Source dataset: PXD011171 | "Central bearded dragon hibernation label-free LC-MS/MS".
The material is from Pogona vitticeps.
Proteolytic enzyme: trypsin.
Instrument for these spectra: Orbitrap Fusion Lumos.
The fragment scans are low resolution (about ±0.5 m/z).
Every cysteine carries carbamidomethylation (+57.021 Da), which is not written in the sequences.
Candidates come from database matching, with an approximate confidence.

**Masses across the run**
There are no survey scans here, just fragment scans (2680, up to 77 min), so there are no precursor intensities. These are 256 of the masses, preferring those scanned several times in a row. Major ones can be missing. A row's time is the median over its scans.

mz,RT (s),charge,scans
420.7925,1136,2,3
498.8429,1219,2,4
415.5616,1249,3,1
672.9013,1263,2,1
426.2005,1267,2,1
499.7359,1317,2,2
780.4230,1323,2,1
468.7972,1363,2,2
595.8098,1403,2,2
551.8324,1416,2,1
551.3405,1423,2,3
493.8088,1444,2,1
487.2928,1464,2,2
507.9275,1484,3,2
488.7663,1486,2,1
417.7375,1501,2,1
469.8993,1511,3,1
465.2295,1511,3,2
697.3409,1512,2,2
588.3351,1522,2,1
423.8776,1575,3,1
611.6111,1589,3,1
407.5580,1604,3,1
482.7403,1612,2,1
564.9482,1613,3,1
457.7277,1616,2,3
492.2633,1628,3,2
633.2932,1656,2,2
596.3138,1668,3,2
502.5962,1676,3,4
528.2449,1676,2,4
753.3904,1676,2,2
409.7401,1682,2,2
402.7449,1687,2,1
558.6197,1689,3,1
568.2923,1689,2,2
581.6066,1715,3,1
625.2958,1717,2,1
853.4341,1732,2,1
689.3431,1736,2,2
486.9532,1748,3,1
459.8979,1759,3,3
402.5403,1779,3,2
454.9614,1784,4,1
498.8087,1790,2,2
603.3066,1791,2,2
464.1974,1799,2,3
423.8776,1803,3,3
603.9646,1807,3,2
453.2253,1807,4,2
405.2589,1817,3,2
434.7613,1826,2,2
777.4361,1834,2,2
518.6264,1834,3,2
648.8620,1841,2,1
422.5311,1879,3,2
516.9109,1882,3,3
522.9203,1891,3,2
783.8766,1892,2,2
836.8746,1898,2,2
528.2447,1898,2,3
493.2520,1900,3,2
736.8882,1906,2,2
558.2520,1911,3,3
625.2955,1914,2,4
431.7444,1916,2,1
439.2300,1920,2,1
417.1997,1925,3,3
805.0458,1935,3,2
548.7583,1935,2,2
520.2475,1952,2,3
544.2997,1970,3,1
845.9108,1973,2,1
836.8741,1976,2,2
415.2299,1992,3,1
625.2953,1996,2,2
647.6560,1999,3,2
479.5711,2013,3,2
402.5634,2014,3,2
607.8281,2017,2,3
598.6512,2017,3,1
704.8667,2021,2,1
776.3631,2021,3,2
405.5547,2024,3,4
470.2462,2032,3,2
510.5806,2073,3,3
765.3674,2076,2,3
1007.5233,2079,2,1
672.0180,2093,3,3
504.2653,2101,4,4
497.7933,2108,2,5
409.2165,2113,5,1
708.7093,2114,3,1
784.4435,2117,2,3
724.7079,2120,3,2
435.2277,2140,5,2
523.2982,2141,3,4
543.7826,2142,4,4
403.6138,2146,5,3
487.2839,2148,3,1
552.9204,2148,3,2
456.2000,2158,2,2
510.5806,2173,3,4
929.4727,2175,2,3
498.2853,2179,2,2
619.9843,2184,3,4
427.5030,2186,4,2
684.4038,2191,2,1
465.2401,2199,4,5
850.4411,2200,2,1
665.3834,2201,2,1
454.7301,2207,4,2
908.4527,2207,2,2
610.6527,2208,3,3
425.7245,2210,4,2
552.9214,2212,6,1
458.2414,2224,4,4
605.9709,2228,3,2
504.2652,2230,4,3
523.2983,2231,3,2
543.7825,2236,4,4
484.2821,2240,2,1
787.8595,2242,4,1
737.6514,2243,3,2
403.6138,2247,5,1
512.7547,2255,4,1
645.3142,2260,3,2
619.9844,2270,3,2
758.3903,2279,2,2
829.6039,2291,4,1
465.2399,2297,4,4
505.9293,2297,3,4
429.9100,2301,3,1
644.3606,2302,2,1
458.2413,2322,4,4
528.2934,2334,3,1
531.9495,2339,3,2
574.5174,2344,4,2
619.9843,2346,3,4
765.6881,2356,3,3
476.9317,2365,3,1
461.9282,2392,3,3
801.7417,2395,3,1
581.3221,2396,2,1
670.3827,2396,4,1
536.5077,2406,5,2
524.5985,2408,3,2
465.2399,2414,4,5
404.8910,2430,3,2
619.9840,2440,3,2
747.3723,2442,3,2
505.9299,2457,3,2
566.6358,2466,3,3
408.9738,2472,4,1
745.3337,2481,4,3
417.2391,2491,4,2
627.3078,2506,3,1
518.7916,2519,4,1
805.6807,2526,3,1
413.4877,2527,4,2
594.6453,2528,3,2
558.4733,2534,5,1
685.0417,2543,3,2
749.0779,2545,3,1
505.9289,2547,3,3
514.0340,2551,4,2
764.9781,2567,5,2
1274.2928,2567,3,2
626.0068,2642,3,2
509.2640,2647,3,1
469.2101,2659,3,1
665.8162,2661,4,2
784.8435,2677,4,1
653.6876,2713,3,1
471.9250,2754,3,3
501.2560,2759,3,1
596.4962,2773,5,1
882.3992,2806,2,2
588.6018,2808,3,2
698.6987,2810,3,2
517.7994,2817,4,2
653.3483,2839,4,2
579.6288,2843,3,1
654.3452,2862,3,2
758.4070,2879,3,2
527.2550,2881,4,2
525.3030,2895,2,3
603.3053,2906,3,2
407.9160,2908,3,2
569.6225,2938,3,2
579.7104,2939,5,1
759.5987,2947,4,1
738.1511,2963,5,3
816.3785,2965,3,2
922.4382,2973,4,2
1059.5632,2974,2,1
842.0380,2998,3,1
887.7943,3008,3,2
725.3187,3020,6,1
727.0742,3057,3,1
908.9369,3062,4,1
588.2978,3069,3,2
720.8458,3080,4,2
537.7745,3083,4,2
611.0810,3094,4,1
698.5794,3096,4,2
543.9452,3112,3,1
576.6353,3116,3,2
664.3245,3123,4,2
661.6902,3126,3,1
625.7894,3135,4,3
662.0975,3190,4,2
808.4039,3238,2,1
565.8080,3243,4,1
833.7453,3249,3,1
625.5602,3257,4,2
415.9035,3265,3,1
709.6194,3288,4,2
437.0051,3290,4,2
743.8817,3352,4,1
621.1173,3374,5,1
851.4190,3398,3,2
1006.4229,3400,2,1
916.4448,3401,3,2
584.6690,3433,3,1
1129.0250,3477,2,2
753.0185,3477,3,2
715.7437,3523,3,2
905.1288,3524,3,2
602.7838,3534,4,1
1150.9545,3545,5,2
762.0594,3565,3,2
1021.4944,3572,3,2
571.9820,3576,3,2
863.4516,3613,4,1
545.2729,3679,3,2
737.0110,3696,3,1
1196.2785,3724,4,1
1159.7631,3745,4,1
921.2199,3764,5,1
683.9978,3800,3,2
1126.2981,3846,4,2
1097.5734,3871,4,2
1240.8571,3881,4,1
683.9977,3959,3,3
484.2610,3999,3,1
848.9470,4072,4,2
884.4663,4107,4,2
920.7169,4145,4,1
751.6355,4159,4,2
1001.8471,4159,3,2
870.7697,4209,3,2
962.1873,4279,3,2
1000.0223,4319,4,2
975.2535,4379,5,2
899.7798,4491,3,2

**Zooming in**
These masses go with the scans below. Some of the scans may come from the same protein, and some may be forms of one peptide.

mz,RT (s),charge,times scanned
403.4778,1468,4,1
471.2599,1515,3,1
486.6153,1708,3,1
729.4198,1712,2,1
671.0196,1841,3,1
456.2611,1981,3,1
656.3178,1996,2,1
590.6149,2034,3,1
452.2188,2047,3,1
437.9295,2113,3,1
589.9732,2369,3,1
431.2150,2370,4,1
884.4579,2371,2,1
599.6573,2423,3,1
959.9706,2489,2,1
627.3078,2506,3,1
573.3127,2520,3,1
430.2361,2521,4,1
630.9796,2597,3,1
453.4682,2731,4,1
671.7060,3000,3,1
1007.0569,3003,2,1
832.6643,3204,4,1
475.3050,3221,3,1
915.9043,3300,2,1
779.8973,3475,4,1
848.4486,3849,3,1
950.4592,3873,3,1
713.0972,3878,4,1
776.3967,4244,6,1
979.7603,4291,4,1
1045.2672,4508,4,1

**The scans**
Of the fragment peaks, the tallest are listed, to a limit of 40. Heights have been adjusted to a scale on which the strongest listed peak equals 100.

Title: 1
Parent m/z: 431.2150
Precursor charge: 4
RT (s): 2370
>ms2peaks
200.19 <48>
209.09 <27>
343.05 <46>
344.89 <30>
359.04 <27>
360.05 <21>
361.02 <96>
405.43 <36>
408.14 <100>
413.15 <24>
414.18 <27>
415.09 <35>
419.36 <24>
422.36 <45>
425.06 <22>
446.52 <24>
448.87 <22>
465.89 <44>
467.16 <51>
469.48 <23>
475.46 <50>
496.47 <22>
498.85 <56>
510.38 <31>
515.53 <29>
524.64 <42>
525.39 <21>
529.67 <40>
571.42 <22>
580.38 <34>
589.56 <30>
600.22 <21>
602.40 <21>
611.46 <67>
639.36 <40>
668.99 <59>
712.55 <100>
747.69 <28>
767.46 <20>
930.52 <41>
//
Candidate: NIASDYKYKEAYEK [confident, 99%]
Protein: Nebulin isoform X1 (NEB, A0ABM5F1Q5)
Fragment matches:
mz,ion
200.19,a2
408.14,y9^3
446.52,y10^3
465.89,y7^2
469.48,b8-H2O^2 or y11-H2O^3
475.46,y11^3
510.38,y4
529.67,y8^2
602.40,y9-H2O^2
611.46,y9^2
639.36,y5
668.99,y10^2
712.55,y11^2
767.46,y6
930.52,y7

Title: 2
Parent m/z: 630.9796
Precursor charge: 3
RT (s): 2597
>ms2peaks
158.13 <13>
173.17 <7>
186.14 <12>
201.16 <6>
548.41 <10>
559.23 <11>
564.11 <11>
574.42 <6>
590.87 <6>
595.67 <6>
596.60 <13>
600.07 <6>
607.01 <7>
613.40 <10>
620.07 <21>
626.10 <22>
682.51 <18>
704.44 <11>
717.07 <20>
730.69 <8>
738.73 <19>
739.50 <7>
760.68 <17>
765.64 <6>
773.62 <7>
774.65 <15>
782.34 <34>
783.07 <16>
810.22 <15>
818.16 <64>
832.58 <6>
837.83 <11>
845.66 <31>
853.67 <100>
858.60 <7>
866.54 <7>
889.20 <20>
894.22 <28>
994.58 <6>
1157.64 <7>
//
Candidate: NAASDFQYKKDYELAK [confident, 99%]
Protein: Nebulin isoform X1 (NEB, A0ABM5F1Q5)
Fragment matches:
mz,ion
158.13,a2
186.14,b2
201.16,y2-NH3
717.07,y11^2
774.65,y12^2
818.16,y13^2
837.83,b14^2
853.67,y14^2
866.54,y7
889.20,y15^2
994.58,y8
1157.64,y9

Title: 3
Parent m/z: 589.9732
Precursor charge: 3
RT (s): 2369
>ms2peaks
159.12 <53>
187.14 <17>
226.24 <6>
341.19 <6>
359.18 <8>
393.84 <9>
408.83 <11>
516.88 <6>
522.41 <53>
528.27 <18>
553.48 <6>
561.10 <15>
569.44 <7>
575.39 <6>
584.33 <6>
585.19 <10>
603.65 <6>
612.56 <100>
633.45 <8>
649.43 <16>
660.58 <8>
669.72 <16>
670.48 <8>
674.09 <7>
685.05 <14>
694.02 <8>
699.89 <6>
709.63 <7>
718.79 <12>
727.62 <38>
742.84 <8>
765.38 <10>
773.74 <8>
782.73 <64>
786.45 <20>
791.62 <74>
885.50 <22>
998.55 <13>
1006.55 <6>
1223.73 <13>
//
Candidate: SVQDDPKIVHSMNVAK [confident, 99%]
Protein: Nebulin isoform X1 (NEB, A0ABM5F1Q5)
Fragment matches:
mz,ion
159.12,a2
187.14,b2
393.84,y7^2
408.83,y11^3
528.27,b5-NH3 or y14^3
561.10,y15^3
584.33,p-H2O^3
612.56,y11^2
649.43,y6
660.58,b12-H2O^2
669.72,b12^2 or y12^2
727.62,y13^2
782.73,y14-H2O^2
786.45,y7
791.62,y14^2
885.50,y8
998.55,y9
1223.73,y11

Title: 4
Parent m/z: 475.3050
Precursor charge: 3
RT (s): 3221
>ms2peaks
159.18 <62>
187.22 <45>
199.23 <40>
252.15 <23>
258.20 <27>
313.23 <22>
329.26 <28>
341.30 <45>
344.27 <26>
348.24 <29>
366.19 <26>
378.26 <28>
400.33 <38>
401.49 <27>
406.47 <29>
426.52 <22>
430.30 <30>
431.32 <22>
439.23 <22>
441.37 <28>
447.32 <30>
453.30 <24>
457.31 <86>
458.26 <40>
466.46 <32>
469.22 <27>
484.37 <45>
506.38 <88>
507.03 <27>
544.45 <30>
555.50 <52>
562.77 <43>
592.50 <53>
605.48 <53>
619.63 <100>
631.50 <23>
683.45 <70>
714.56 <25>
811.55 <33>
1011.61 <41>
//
Candidate: SVLISLKQAPLVR [confident, 99%]
Protein: Clathrin light chain (CLTA, A0A6J0TEV2)
Fragment matches:
mz,ion
159.18,a2
187.22,b2
406.47,y7^2
426.52,b8-H2O^2
484.37,y4
506.38,y9^2
555.50,y5
562.77,y10^2
619.63,y11^2
683.45,y6
811.55,y7
1011.61,y9

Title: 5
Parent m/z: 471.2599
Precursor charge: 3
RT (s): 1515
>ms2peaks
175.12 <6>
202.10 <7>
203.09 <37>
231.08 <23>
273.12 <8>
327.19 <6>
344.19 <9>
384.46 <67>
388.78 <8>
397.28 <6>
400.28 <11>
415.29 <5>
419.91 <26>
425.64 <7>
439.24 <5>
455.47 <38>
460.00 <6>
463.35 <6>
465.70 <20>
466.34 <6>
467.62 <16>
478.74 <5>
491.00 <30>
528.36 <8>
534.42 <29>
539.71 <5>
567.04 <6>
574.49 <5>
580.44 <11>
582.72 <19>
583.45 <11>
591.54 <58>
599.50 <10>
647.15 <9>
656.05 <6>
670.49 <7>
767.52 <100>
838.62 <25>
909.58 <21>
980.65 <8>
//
Candidate: TENSAAAPAAKPKR [confident, 99%]
Protein: Histone H1.0 (H1-0, A0A6J0T411)
Fragment matches:
mz,ion
175.12,y1
203.09,a2
231.08,b2
327.19,b3-H2O
384.46,y7^2
400.28,y3
419.91,y8^2
455.47,y9^2
491.00,y10^2
528.36,y4
534.42,y11^2
591.54,y12^2
599.50,y5
656.05,y13^2
670.49,y6
767.52,y7
838.62,y8
909.58,y9
980.65,y10

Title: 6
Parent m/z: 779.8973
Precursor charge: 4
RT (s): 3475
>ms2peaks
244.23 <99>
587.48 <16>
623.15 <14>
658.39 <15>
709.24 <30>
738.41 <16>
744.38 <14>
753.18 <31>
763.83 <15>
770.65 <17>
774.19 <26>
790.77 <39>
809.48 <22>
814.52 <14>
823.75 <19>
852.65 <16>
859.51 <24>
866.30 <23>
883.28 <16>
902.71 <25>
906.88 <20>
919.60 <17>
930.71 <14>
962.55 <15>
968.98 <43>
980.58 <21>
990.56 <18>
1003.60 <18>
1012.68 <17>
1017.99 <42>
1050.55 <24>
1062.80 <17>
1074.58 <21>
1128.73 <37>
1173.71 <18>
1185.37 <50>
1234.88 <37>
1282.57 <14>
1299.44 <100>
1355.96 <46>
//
Candidate: LKKEGGQYGLVAACAAGGQGHAMLVELYPQ [confident, 99%]
Protein: Trifunctional enzyme subunit beta, mitochondrial (HADHB, A0A6J0VAH9)
Fragment matches:
mz,ion
244.23,y2
587.48,b11^2
623.15,b12^2
658.39,b13^2
709.24,b22^3
738.41,b14^2
753.18,b23^3
774.19,b15^2
790.77,b24^3
809.48,b16^2
823.75,b25^3
930.71,b19^2
1074.58,b10
1128.73,b23^2
1173.71,b11
1185.37,b24^2
1234.88,b25^2
1299.44,b26^2
1355.96,b27^2

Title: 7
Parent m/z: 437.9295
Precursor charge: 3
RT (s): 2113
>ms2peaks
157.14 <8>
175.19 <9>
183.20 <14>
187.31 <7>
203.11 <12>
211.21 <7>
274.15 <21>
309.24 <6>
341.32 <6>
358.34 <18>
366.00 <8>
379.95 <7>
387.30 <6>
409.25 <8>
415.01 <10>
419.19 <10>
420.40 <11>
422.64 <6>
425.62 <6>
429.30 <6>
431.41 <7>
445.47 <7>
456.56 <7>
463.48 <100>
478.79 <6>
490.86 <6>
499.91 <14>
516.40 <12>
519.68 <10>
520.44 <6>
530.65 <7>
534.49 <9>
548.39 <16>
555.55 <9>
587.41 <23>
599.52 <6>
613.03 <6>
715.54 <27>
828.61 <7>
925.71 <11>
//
Candidate: SDAIPIKAAKAAR [confident, 99%]
Protein: Nebulin isoform X1 (NEB, A0ABM5F1Q5)
Fragment matches:
mz,ion
157.14,y1-H2O
175.19,y1
203.11,b2
274.15,b3
358.34,y7^2
387.30,b4
409.25,y12^3
415.01,y8^2
445.47,y4
463.48,y9^2
516.40,y5
555.55,y11^2
587.41,y6
613.03,y12^2
715.54,y7
828.61,y8
925.71,y9

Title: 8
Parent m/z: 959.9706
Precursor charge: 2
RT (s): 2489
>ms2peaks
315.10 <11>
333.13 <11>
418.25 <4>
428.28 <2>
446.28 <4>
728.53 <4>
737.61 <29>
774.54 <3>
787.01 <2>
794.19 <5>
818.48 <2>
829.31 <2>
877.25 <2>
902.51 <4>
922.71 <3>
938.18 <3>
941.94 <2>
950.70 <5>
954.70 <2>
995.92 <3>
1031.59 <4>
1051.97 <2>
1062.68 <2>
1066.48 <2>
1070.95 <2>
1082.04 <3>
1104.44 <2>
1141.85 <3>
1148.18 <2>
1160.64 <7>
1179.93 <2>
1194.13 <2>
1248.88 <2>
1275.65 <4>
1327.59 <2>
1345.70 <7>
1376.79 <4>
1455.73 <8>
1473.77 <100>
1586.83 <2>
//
Candidate: SSSAIPTDEEQATGLERK [confident, 99%]
Protein: Cytochrome c oxidase subunit 5B, mitochondrial (COX5B, A0ABM5G0W0)
Fragment matches:
mz,ion
315.10,b4-H2O
333.13,b4
418.25,a5
428.28,b5-H2O
446.28,b5
728.53,y13-H2O^2
737.61,y13^2
774.54,y7
794.19,y14^2
902.51,y8
1031.59,y9
1160.64,y10
1275.65,y11
1376.79,y12
1455.73,y13-H2O
1473.77,y13
1586.83,y14

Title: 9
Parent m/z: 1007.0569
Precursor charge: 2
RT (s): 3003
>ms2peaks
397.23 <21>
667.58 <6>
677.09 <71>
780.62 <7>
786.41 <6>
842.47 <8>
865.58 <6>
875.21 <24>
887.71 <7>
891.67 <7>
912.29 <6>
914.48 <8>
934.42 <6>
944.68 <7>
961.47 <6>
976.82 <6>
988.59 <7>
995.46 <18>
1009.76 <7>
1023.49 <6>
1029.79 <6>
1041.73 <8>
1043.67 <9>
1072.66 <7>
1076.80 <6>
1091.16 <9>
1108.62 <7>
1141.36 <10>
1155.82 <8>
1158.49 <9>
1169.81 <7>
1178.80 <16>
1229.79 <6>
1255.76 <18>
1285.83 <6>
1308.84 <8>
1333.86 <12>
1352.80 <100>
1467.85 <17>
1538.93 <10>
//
Candidate: YTPLADPPDVELAKKVTR [probable, 90%]
Protein: Nebulin isoform X1 (NEB, A0ABM5F1Q5)
Fragment matches:
mz,ion
677.09,y12^2
875.21,y16^2
944.68,y8
1043.67,y9
1255.76,y11
1352.80,y12
1467.85,y13
1538.93,y14

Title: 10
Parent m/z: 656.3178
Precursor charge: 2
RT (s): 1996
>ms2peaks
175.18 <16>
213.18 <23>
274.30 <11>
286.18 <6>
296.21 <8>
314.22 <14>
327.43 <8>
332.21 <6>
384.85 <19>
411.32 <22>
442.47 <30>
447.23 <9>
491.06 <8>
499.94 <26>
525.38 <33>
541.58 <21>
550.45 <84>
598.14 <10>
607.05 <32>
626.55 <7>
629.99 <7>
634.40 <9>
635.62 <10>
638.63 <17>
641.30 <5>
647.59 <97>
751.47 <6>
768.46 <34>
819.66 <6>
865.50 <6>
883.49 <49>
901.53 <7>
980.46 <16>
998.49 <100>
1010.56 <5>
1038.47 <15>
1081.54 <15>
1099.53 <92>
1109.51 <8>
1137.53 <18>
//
Candidate: [+42.0106]-GLTDDDKNHVR [confident, 99%]
Protein: Hemoglobin subunit alpha-1-like (LOC110089136, A0ABM5F137) (or a close relative)
Fragment matches:
mz,ion
175.18,y1
213.18,b2
274.30,y2
286.18,a3
296.21,b3-H2O
314.22,b3
327.43,y5^2
384.85,y6^2
411.32,y3
442.47,y7^2
499.94,y8^2
525.38,y4
550.45,y9^2
607.05,y10^2
641.30,b6-H2O
647.59,p-H2O^2
751.47,y6-NH3
768.46,y6
865.50,y7-H2O
883.49,y7
901.53,b8
980.46,y8-H2O
998.49,y8
1010.56,a9
1038.47,b9
1081.54,y9-H2O
1099.53,y9
1137.53,b10

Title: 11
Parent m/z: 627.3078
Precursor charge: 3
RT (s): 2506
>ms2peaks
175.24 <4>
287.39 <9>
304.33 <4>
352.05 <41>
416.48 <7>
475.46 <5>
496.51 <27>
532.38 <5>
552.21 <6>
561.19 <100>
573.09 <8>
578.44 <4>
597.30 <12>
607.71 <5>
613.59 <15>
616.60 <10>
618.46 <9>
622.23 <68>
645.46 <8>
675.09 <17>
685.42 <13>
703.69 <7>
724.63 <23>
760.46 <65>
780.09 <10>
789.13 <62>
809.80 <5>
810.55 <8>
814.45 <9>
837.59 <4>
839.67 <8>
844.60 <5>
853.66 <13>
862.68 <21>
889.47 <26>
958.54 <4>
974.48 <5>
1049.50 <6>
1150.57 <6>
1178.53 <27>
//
Candidate: FREVLDECEARVNSR [confident, 99%]
Protein: Cytochrome b-c1 complex subunit 6 (UQCRH, A0ABM5G7Q4)
Fragment matches:
mz,ion
175.24,y1
304.33,b2
352.05,y6^2
416.48,y7^2
475.46,y4
496.51,y8^2
532.38,b4
561.19,y9^2
578.44,y14^3
616.60,b10-H2O^2
618.46,y10^2
645.46,b5
675.09,y11^2
685.42,y6-NH3
703.69,b11^2
724.63,y12^2
760.46,b6
780.09,y13-H2O^2
789.13,y13^2
809.80,b13^2
814.45,y7-NH3
844.60,b14-H2O^2
853.66,b14^2
889.47,b7
974.48,y8-NH3
1049.50,b8
1178.53,b9

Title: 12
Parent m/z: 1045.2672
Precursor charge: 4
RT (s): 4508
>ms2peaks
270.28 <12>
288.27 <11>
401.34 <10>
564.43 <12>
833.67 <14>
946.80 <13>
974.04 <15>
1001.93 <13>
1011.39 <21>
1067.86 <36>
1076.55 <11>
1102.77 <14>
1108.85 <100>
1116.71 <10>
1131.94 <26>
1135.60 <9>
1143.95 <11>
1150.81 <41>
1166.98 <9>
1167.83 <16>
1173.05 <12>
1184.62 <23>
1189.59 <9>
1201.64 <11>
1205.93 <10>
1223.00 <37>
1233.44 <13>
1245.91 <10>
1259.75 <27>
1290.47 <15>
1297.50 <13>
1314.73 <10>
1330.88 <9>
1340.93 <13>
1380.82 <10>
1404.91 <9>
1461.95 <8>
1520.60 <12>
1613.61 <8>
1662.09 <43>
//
Candidate: SSLLLDVKPWDDETDMAKLEECVRSIQADGLVWGSSK [probable, 90%]
Protein: Elongation factor 1-beta (EEF1B2, A0A6J0SJ64)
Fragment matches:
mz,ion
270.28,b3-H2O
288.27,b3
401.34,b4
564.43,y5
833.67,y8
946.80,y17^2
1011.39,y18^2 or b26^3
1067.86,y19^2
1131.94,y20^2
1143.95,b20^2
1150.81,y30^3
1205.93,b32^3
1290.47,y23^2
1340.93,y24^2
1520.60,y27^2
1613.61,y28^2
1662.09,y29^2

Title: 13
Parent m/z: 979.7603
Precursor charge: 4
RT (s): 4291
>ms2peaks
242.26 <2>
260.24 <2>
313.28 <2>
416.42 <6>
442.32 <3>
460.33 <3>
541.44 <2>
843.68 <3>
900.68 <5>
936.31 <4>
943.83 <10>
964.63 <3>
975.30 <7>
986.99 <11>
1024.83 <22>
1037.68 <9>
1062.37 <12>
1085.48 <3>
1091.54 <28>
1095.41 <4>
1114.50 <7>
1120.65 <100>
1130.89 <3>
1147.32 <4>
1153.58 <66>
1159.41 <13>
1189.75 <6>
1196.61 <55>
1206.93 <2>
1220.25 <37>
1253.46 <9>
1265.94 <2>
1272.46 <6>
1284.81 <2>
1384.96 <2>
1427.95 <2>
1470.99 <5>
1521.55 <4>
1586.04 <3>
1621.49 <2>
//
Candidate: TGTAEVSSILEERILGADTSAELEETGRVLSIGDGIAR [probable, 90%]
Protein: ATP synthase subunit alpha (ATP5F1A, A0ABM5FUJ3)
Fragment matches:
mz,ion
242.26,b3-H2O
260.24,b3
313.28,b4-H2O
416.42,y4
460.33,b5
843.68,y16^2
900.68,y26^3
943.83,y27^3 or y18^2
975.30,p-H2O^4
986.99,y19^2
1037.68,y20^2
1062.37,y30^3
1095.41,y21^2
1130.89,y22^2
1159.41,y23^2
1253.46,y36^3

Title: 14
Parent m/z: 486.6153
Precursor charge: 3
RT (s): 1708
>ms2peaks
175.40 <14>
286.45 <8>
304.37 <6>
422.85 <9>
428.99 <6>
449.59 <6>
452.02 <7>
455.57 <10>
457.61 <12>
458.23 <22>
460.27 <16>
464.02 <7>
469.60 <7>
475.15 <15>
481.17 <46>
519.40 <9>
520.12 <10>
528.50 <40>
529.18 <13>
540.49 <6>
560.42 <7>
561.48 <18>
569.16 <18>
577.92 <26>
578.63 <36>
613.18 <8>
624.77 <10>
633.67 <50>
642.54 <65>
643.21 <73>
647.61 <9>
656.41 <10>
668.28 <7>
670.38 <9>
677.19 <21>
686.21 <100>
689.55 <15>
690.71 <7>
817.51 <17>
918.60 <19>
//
Candidate: SSEVHTKKTVTIK [confident, 99%]
Protein: Desmin (DES, A0A6J0THG0)
Fragment matches:
mz,ion
304.37,b3
428.99,y11^3
449.59,b8^2
460.27,y4
519.40,y9-H2O^2
528.50,y9^2
561.48,y5
577.92,y10^2
633.67,y11-H2O^2
642.54,y11^2
647.61,b12-H2O^2
656.41,b12^2
686.21,y12^2
689.55,y6
690.71,y6 isotope
817.51,y7
918.60,y8

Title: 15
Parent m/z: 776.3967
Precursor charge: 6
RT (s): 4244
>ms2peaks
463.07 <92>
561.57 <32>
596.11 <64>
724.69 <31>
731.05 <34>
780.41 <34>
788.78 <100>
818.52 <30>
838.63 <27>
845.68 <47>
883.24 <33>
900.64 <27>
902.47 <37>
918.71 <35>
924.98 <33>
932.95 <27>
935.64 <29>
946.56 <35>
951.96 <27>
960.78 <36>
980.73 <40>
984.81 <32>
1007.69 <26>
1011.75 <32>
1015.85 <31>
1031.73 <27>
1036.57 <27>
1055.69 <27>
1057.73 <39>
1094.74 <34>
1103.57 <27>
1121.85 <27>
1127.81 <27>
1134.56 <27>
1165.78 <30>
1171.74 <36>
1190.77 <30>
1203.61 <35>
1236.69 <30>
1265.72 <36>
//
Candidate: unidentified

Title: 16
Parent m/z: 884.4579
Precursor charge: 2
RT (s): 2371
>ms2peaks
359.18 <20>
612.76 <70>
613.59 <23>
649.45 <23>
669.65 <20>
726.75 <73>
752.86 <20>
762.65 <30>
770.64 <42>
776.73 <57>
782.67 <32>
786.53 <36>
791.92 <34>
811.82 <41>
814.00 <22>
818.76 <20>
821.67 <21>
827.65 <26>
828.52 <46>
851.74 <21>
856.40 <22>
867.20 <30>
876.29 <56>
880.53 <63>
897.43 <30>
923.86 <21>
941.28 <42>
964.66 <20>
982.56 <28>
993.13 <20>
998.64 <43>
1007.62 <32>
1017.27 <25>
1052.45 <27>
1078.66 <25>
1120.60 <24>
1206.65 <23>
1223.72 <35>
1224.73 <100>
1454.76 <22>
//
The same neutral mass as scan 3, in a different charge state and at about the same time. Shared peaks include scan 3's y6, y7, y9, y11 and y11^2.
Candidate: SVQDDPKIVHSMNVAK [confident, 99%]
Protein: Nebulin isoform X1 (NEB, A0ABM5F1Q5)
Fragment matches:
mz,ion
612.76,y11^2
649.45,y6
770.64,b7
786.53,y7
811.82,b15^2
964.66,b9-H2O
982.56,b9
998.64,y9
1206.65,b11
1223.72,y11

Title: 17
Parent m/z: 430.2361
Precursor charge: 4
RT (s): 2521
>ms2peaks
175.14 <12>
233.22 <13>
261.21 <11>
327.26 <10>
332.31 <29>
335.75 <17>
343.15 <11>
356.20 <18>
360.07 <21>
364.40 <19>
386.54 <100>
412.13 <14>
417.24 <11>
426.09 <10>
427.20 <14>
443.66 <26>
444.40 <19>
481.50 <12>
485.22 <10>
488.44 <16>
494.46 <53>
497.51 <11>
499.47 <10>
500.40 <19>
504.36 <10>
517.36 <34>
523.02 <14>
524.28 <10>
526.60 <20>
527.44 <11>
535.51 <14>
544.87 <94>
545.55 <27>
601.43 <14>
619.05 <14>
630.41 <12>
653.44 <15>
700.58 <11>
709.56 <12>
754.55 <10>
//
Candidate: GKPYAITTDTPELRR [confident, 99%]
Protein: Nebulin isoform X1 (NEB, A0ABM5F1Q5)
Fragment matches:
mz,ion
175.14,y1
386.54,y6^2
443.66,y7^2
444.40,y3
494.46,y8^2
517.36,b5
544.87,y9^2
601.43,y10^2
630.41,b6

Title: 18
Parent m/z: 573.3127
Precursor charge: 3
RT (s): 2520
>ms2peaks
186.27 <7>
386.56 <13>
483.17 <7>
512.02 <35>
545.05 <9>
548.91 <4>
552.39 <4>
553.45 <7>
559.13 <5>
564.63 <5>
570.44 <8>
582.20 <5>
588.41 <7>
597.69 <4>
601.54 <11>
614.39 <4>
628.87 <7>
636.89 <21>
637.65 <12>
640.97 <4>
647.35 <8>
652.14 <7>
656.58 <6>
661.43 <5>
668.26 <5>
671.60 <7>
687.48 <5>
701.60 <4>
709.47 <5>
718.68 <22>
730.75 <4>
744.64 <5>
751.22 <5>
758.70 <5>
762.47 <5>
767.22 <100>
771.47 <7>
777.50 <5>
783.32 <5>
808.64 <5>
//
The same neutral mass as scan 17, at another charge and at about the same time. Recurring here: scan 17's y6^2, y9^2 and y10^2.
Candidate: GKPYAITTDTPELRR [confident, 99%]
Protein: Nebulin isoform X1 (NEB, A0ABM5F1Q5)
Fragment matches:
mz,ion
186.27,b2
386.56,y6^2
512.02,y13^3
545.05,y9^2
601.54,y10^2
636.89,y11^2
718.68,y12^2
767.22,y13^2
771.47,y6

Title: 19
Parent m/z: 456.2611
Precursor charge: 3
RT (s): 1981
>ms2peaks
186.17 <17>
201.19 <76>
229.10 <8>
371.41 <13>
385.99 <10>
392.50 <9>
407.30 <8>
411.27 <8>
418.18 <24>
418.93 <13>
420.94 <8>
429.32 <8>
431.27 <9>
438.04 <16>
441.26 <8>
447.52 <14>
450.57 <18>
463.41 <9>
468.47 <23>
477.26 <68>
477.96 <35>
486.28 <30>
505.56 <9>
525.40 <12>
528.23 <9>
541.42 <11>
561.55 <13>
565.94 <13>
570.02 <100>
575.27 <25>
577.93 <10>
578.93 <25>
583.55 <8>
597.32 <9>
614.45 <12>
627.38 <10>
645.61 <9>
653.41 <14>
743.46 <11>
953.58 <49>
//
Candidate: DIGKPLEKGPKGQ [confident, 99%]
Protein: Endothelial differentiation-related factor 1 (EDF1, A0A6J0UY48)
Fragment matches:
mz,ion
186.17,y2-H2O
201.19,a2
229.10,b2
411.27,y4-H2O
418.18,y12^3
429.32,y4
441.26,b8^2
450.57,p-H2O^3
468.47,y9-H2O^2 or y5-H2O
477.26,y9^2
486.28,y5
541.42,y10^2
570.02,y11^2
614.45,y6
743.46,y7
953.58,y9

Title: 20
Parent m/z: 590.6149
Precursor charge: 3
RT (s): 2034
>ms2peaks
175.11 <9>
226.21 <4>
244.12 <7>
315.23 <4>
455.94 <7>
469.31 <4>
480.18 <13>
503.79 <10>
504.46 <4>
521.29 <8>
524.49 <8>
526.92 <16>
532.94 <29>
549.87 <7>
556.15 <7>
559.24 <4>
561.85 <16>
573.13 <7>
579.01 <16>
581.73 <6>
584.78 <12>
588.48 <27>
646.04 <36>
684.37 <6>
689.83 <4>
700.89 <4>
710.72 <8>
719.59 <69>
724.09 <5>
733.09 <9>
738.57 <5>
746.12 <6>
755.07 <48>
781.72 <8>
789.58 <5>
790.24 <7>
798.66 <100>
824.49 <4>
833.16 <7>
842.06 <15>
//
Candidate: SSSAFDQHHELARER [confident, 99%]
Protein: Protein-serine/threonine kinase (BCKDK, A0ABM5EIM2)
Fragment matches:
mz,ion
175.11,y1 or b2
244.12,b3-H2O
315.23,b4-H2O
455.94,y7^2
480.18,b5
503.79,y12^3
524.49,y8^2
532.94,y13^3 or b14^3
561.85,y14^3
584.78,p-H2O^3
588.48,y9^2
646.04,y10^2
719.59,y11^2
755.07,y12^2
798.66,y13^2 or b14^2
842.06,y14^2

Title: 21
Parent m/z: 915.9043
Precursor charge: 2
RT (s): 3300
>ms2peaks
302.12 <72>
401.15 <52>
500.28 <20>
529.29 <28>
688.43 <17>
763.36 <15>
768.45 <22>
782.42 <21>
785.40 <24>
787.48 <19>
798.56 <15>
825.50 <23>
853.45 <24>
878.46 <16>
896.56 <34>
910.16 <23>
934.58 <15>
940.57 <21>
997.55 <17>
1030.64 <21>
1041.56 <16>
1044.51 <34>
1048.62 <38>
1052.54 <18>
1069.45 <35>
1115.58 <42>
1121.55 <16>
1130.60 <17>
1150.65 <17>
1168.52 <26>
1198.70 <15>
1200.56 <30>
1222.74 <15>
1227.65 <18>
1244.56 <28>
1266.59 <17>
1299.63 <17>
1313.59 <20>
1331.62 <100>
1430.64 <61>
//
Candidate: DGEVVSEAMQQQHEML [confident, 99%]
Protein: Desmin (DES, A0A6J0THG0)
Fragment matches:
mz,ion
302.12,b3
401.15,b4
500.28,b5
529.29,y4
688.43,a7
768.45,y6-NH3
785.40,y6
787.48,b8
1044.51,y8
1115.58,y9
1227.65,y10-NH3
1244.56,y10
1313.59,y11-H2O
1331.62,y11
1430.64,y12

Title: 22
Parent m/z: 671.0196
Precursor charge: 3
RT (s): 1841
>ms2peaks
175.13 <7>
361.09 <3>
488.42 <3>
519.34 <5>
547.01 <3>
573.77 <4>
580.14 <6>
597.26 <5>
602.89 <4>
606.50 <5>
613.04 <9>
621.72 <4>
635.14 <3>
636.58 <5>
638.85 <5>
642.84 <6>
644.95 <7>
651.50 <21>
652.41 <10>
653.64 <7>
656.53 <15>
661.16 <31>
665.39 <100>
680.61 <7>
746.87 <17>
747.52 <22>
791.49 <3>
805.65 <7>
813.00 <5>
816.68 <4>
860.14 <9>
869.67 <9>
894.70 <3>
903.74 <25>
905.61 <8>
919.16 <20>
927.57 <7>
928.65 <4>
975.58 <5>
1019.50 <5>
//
Candidate: STSSRPTSQSPSRHIQVR [probable, 90%]
Protein: Junctophilin (JPH2, A0A6J0SFH7)
Fragment matches:
mz,ion
175.13,y1
519.34,b5
613.04,b17^3
665.39,p-H2O^3
680.61,b13^2
746.87,y13^2
791.49,y6-NH3
805.65,b15^2
869.67,b16^2
919.16,b17^2
975.58,y8-NH3
1019.50,b10

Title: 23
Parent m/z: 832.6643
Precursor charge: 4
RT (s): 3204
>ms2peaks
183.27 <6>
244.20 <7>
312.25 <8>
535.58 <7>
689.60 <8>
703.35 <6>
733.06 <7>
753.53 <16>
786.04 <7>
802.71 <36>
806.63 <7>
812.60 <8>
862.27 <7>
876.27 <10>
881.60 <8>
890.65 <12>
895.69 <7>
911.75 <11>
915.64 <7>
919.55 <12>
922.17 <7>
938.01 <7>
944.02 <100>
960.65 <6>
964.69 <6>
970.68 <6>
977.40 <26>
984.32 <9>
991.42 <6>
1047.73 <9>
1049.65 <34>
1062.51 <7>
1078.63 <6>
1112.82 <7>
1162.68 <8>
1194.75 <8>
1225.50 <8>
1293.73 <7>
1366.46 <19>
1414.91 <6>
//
Candidate: TSPITPPMDYEEESFPESKLPAKPVSPEPK [confident, 99%]
Protein: Junctophilin (JPH2, A0A6J0SFH7)
Fragment matches:
mz,ion
244.20,y2
535.58,y15^3
689.60,y13^2
753.53,y7
802.71,y15^2
876.27,y16^2
881.60,y8
911.75,b16^2
919.55,y17^2
977.40,y26^3
984.32,y18^2
1049.65,y10
1162.68,y11
1194.75,y21^2
1366.46,y24^2
1414.91,y25^2

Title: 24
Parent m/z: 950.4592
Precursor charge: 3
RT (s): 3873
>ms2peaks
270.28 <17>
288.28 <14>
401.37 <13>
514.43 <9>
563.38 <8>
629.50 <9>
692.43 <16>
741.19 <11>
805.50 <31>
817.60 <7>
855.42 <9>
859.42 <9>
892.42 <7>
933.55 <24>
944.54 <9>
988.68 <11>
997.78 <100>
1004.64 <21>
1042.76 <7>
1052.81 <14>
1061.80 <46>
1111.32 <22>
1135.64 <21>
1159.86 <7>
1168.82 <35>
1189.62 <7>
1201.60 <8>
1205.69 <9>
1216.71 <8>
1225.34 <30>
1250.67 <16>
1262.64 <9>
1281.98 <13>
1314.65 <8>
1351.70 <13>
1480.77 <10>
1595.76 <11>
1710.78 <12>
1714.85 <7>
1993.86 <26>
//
Against scan 12, the neutral mass is about 1328.68 Da lighter. The peaks in common include scan 12's b3 and b4. Moved by the same mass, divided by the ion's charge: that scan's y29^2 to 997.78 (y16^2 here).
Candidate: SSLLLDVKPWDDETDMAKLEECVR [confident, 99%]
Protein: Elongation factor 1-beta (EEF1B2, A0A6J0SJ64)
Fragment matches:
mz,ion
270.28,b3-H2O
288.28,b3
401.37,b4
514.43,b5
563.38,y4
629.50,b6
692.43,y5
805.50,y6
933.55,y7
944.54,p-H2O^3
988.68,y16-H2O^2
997.78,y16^2
1004.64,y8
1052.81,y17-H2O^2
1061.80,y17^2
1111.32,y18^2
1135.64,y9
1159.86,y19-H2O^2
1168.82,y19^2
1225.34,y20^2
1250.67,y10
1281.98,y21^2
1351.70,y11
1480.77,y12
1595.76,y13
1710.78,y14
1714.85,b15
1993.86,y16

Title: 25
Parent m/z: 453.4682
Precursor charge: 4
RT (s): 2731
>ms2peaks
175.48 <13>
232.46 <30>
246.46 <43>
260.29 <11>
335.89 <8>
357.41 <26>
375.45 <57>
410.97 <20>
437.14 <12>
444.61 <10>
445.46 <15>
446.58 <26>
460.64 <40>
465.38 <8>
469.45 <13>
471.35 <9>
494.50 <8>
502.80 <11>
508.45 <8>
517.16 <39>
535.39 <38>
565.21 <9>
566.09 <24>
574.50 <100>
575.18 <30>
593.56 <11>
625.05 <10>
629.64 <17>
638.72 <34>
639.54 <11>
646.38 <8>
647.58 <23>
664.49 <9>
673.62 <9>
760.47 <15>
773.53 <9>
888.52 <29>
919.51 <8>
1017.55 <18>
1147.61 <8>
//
Candidate: CVKFREVLDECEAR [confident, 99%]
Protein: Cytochrome b-c1 complex subunit 6 (UQCRH, A0ABM5G7Q4)
Fragment matches:
mz,ion
175.48,y1
246.46,y2
260.29,b2
357.41,y3-H2O
375.45,y3
410.97,b6^2
460.64,b7^2
517.16,b8^2
535.39,y4 or b4
574.50,b9^2
638.72,y10^2 or b10^2
646.38,y5-H2O
664.49,y5
673.62,b5-H2O
919.51,b7
1147.61,b9

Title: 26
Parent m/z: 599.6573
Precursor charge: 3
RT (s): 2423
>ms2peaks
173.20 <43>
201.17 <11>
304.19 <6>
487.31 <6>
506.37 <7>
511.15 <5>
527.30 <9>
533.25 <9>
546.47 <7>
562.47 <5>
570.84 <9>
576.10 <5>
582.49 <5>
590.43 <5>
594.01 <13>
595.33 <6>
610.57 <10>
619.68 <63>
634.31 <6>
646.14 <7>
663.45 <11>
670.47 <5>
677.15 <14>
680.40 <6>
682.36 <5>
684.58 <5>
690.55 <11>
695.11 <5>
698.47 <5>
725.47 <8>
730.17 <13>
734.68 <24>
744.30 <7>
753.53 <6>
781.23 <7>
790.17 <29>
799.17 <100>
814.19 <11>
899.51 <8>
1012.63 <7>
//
Candidate: SIEDDPKLVHSMKVAK [confident, 99%]
Protein: Nebulin isoform X1 (NEB, A0ABM5F1Q5)
Fragment matches:
mz,ion
173.20,a2
201.17,b2
533.25,y14^3
570.84,y10^2 or y15^3
594.01,p-H2O^3
610.57,y11-H2O^2
619.68,y11^2
663.45,y6
677.15,y12^2 or b12^2
725.47,y13-H2O^2
734.68,y13^2
790.17,y14-H2O^2 or b14^2
799.17,y14^2
899.51,y8
1012.63,y9

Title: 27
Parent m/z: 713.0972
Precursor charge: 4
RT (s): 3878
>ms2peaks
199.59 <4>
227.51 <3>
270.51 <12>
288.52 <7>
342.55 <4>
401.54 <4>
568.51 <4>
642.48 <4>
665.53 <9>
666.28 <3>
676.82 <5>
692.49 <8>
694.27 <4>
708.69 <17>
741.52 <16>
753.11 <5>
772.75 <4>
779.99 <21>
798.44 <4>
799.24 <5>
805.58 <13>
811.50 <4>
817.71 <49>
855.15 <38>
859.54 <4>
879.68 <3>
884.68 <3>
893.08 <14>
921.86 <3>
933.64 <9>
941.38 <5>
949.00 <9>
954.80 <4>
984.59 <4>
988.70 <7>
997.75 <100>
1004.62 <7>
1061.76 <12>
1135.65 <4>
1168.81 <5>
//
The same neutral mass as scan 24, in a different charge state and at about the same time. Recurring here: that scan's y5, y6, y7, y8, y16^2, y17^2 and y19^2.
Candidate: SSLLLDVKPWDDETDMAKLEECVR [confident, 99%]
Protein: Elongation factor 1-beta (EEF1B2, A0A6J0SJ64)
Fragment matches:
mz,ion
568.51,y9^2
665.53,y16^3
692.49,y5
798.44,y13^2
805.58,y6
855.15,y21^3
933.64,y7
949.00,y15^2
988.70,y16-H2O^2
997.75,y16^2
1004.62,y8
1061.76,y17^2
1168.81,y19^2

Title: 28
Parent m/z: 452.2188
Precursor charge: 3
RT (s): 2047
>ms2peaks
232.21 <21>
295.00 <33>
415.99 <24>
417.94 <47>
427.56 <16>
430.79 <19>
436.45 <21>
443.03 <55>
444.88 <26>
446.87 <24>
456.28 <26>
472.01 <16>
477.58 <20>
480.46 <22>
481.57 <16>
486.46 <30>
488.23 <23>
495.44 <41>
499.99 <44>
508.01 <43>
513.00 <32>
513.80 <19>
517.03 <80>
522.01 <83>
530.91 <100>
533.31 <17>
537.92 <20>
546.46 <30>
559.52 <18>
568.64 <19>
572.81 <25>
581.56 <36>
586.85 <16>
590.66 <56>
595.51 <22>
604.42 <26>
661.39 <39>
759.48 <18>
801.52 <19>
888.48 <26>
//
Candidate: CVRKSQETAFE [confident, 99%]
Protein: Ubiquitin-conjugating enzyme E2 G1 (UBE2G1, A0A6J0VAZ9)
Fragment matches:
mz,ion
295.00,y2
415.99,b3
444.88,b7^2
495.44,b8^2
530.91,b9^2
604.42,b10^2
759.48,b6
888.48,b7

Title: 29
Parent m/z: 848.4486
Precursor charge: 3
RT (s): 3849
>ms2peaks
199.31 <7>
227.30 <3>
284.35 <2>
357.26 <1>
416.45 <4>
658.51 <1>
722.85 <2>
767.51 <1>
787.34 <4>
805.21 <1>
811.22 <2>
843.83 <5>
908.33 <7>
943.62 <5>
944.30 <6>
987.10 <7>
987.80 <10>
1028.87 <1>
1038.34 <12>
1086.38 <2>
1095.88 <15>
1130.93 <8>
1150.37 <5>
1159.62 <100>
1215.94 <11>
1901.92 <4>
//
Compared with scan 13, the neutral mass is about 1372.69 Da lighter. Shared peaks include scan 13's y4, y16^2, y19^2 and y22^2.
Candidate: ILGADTSAELEETGRVLSIGDGIAR [probable, 90%]
Protein: ATP synthase subunit alpha (ATP5F1A, A0ABM5FUJ3)
Fragment matches:
mz,ion
199.31,a2
227.30,b2
284.35,b3
416.45,y4
658.51,b7
722.85,y14^2
787.34,y15^2
811.22,y24^3
843.83,y16^2
908.33,y17^2
987.10,y19^2
1086.38,y21-H2O^2
1130.93,y22^2
1215.94,y24^2

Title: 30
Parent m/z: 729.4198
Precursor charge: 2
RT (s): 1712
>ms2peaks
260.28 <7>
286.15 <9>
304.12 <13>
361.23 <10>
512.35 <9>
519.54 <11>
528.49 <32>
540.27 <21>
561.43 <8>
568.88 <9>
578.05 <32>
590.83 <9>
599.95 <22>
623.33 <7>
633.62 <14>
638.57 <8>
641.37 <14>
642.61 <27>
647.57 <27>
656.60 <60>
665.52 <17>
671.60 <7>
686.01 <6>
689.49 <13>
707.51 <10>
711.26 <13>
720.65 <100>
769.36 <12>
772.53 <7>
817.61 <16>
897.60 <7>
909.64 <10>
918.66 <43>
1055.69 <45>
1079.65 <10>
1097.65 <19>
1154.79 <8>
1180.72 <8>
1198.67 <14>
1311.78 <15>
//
Same neutral mass as scan 14, at another charge and at about the same time. Recurring here: that scan's y5, y6, y7, y8, y9^2, y10^2, y11^2 and y12^2.
Candidate: SSEVHTKKTVTIK [confident, 99%]
Protein: Desmin (DES, A0A6J0THG0)
Fragment matches:
mz,ion
260.28,y2
286.15,b3-H2O
304.12,b3
361.23,y3
512.35,a5
519.54,y9-H2O^2
528.49,y9^2
540.27,b5
561.43,y5
568.88,y10-H2O^2
578.05,y10^2
599.95,b11^2
623.33,b6-H2O
633.62,y11-H2O^2
641.37,b6
642.61,y11^2
656.60,b12^2
671.60,y6-H2O
686.01,y12^2
689.49,y6
720.65,p-H2O^2
769.36,b7
817.61,y7
897.60,b8
918.66,y8
1055.69,y9
1079.65,b10-H2O
1097.65,b10
1154.79,y10
1180.72,b11-H2O
1198.67,b11
1311.78,b12

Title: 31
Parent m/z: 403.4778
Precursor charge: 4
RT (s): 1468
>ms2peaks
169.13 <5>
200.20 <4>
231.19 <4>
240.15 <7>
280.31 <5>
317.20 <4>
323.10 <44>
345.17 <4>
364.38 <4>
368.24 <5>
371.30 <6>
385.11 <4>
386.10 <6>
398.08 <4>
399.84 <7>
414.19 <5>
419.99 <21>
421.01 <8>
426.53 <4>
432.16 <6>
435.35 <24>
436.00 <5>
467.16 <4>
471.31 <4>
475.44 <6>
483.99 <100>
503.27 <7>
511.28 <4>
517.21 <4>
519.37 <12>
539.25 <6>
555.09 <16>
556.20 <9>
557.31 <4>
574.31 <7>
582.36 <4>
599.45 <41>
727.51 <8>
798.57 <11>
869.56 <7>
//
Compared with scan 5, the neutral mass is about 199.12 Da heavier. The peaks in common include scan 5's b2. Shifted by that mass, divided by the ion's charge: scan 5's y3 to 599.45 (y5 here), y4 to 727.51 (y6 here), y5 to 798.57 (y7 here), y6 to 869.56 (y8 here), y7^2 to 483.99 (y9^2 here).
Candidate: TENSAAAPAAKPKRAK [confident, 99%]
Protein: Histone H1.0 (H1-0, A0A6J0T411)
Fragment matches:
mz,ion
200.20,y2-H2O
231.19,b2
317.20,a3
323.10,y9^3
345.17,b3
364.38,y6^2
399.84,y7^2
414.19,b4-H2O
432.16,b4
435.35,y8^2
483.99,y9^2
503.27,b5
519.37,y10^2
555.09,y11^2
574.31,b6
582.36,y5-NH3
599.45,y5
727.51,y6
798.57,y7
869.56,y8

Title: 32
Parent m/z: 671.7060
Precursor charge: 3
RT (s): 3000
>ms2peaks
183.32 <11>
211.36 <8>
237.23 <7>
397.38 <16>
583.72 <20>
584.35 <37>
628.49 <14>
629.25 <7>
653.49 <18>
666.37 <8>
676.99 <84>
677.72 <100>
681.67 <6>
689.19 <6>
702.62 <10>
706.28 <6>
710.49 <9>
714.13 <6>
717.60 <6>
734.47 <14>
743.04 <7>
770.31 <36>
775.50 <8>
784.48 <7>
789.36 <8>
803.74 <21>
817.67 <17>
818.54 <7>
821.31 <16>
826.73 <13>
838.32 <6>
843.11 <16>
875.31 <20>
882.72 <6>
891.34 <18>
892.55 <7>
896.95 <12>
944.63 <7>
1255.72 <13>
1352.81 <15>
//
The same neutral mass as scan 9, in a different charge state and at about the same time. Recurring here: scan 9's y8, y11, y12, y12^2 and y16^2.
Candidate: YTPLADPPDVELAKKVTR [probable, 90%]
Protein: Nebulin isoform X1 (NEB, A0ABM5F1Q5)
Fragment matches:
mz,ion
237.23,a2
583.72,y16^3
628.49,y11^2
676.99,y12^2
702.62,y6
734.47,y13^2
770.31,y14^2
817.67,y15-H2O^2
826.73,y15^2
875.31,y16^2
944.63,y8
1255.72,y11
1352.81,y12

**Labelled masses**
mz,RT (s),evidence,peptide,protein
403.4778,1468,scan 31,TENSAAAPAAKPKRAK,H1-0
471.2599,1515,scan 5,TENSAAAPAAKPKR,H1-0
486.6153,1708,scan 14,SSEVHTKKTVTIK,DES
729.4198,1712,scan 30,SSEVHTKKTVTIK,DES
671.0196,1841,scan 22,STSSRPTSQSPSRHIQVR,JPH2
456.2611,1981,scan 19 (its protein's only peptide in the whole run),DIGKPLEKGPKGQ,EDF1 (rests on one peptide)
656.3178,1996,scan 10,[+42.0106]-GLTDDDKNHVR,Hemoglobin subunit alpha-1-like (A0ABM5F137) (or a close relative)
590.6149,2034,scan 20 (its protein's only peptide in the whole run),SSSAFDQHHELARER,BCKDK (rests on one peptide)
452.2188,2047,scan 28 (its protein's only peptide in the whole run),CVRKSQETAFE,UBE2G1 (rests on one peptide)
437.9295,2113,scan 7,SDAIPIKAAKAAR,NEB
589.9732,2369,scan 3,SVQDDPKIVHSMNVAK,NEB
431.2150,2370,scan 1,NIASDYKYKEAYEK,NEB
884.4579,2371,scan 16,SVQDDPKIVHSMNVAK,NEB
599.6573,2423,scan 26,SIEDDPKLVHSMKVAK,NEB
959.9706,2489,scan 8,SSSAIPTDEEQATGLERK,COX5B
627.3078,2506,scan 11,FREVLDECEARVNSR,UQCRH
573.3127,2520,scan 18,GKPYAITTDTPELRR,NEB
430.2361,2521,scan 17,GKPYAITTDTPELRR,NEB
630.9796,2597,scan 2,NAASDFQYKKDYELAK,NEB
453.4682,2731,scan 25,CVKFREVLDECEAR,UQCRH
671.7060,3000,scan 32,YTPLADPPDVELAKKVTR,NEB
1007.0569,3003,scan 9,YTPLADPPDVELAKKVTR,NEB
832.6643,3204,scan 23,TSPITPPMDYEEESFPESKLPAKPVSPEPK,JPH2
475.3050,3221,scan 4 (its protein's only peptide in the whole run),SVLISLKQAPLVR,CLTA (rests on one peptide)
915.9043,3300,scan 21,DGEVVSEAMQQQHEML,DES
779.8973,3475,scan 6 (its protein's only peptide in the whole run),LKKEGGQYGLVAACAAGGQGHAMLVELYPQ,HADHB (rests on one peptide)
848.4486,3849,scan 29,ILGADTSAELEETGRVLSIGDGIAR,ATP5F1A
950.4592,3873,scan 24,SSLLLDVKPWDDETDMAKLEECVR,EEF1B2
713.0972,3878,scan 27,SSLLLDVKPWDDETDMAKLEECVR,EEF1B2
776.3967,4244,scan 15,not assigned,-
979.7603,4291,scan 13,TGTAEVSSILEERILGADTSAELEETGRVLSIGDGIAR,ATP5F1A
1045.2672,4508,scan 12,SSLLLDVKPWDDETDMAKLEECVRSIQADGLVWGSSK,EEF1B2

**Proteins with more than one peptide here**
- Scans 1, 2, 3, 7, 9, 16, 17, 18, 26 and 32: 7 peptides of Nebulin isoform X1 (NEB, A0ABM5F1Q5). These scans cover residues 108-122, 251-268, 1064-1092, 1321-1334, 3049-3064 and 3292-3307 of its 7282 residues.
- Scans 5 and 31: 2 peptides of Histone H1.0 (H1-0, A0A6J0T411). These scans cover residues 2-17 of its 192 residues.
- Scans 11 and 25: 2 peptides of Cytochrome b-c1 complex subunit 6 (UQCRH, A0ABM5G7Q4). These scans cover residues 40-57 of its 88 residues.
- Scans 12, 24 and 27: 2 peptides of Elongation factor 1-beta (EEF1B2, A0A6J0SJ64). These scans cover residues 139-175 of its 224 residues.
- Scans 13 and 29: 2 peptides of ATP synthase subunit alpha (ATP5F1A, A0ABM5FUJ3). These scans cover residues 46-83 of its 553 residues.
- Scans 14, 21 and 30: 2 peptides of Desmin (DES, A0A6J0THG0). These scans cover residues 429-441 and 447-462 of its 462 residues.
- Scans 22 and 23: 2 peptides of Junctophilin (JPH2, A0A6J0SFH7). These scans cover residues 540-557 and 590-619 of its 745 residues.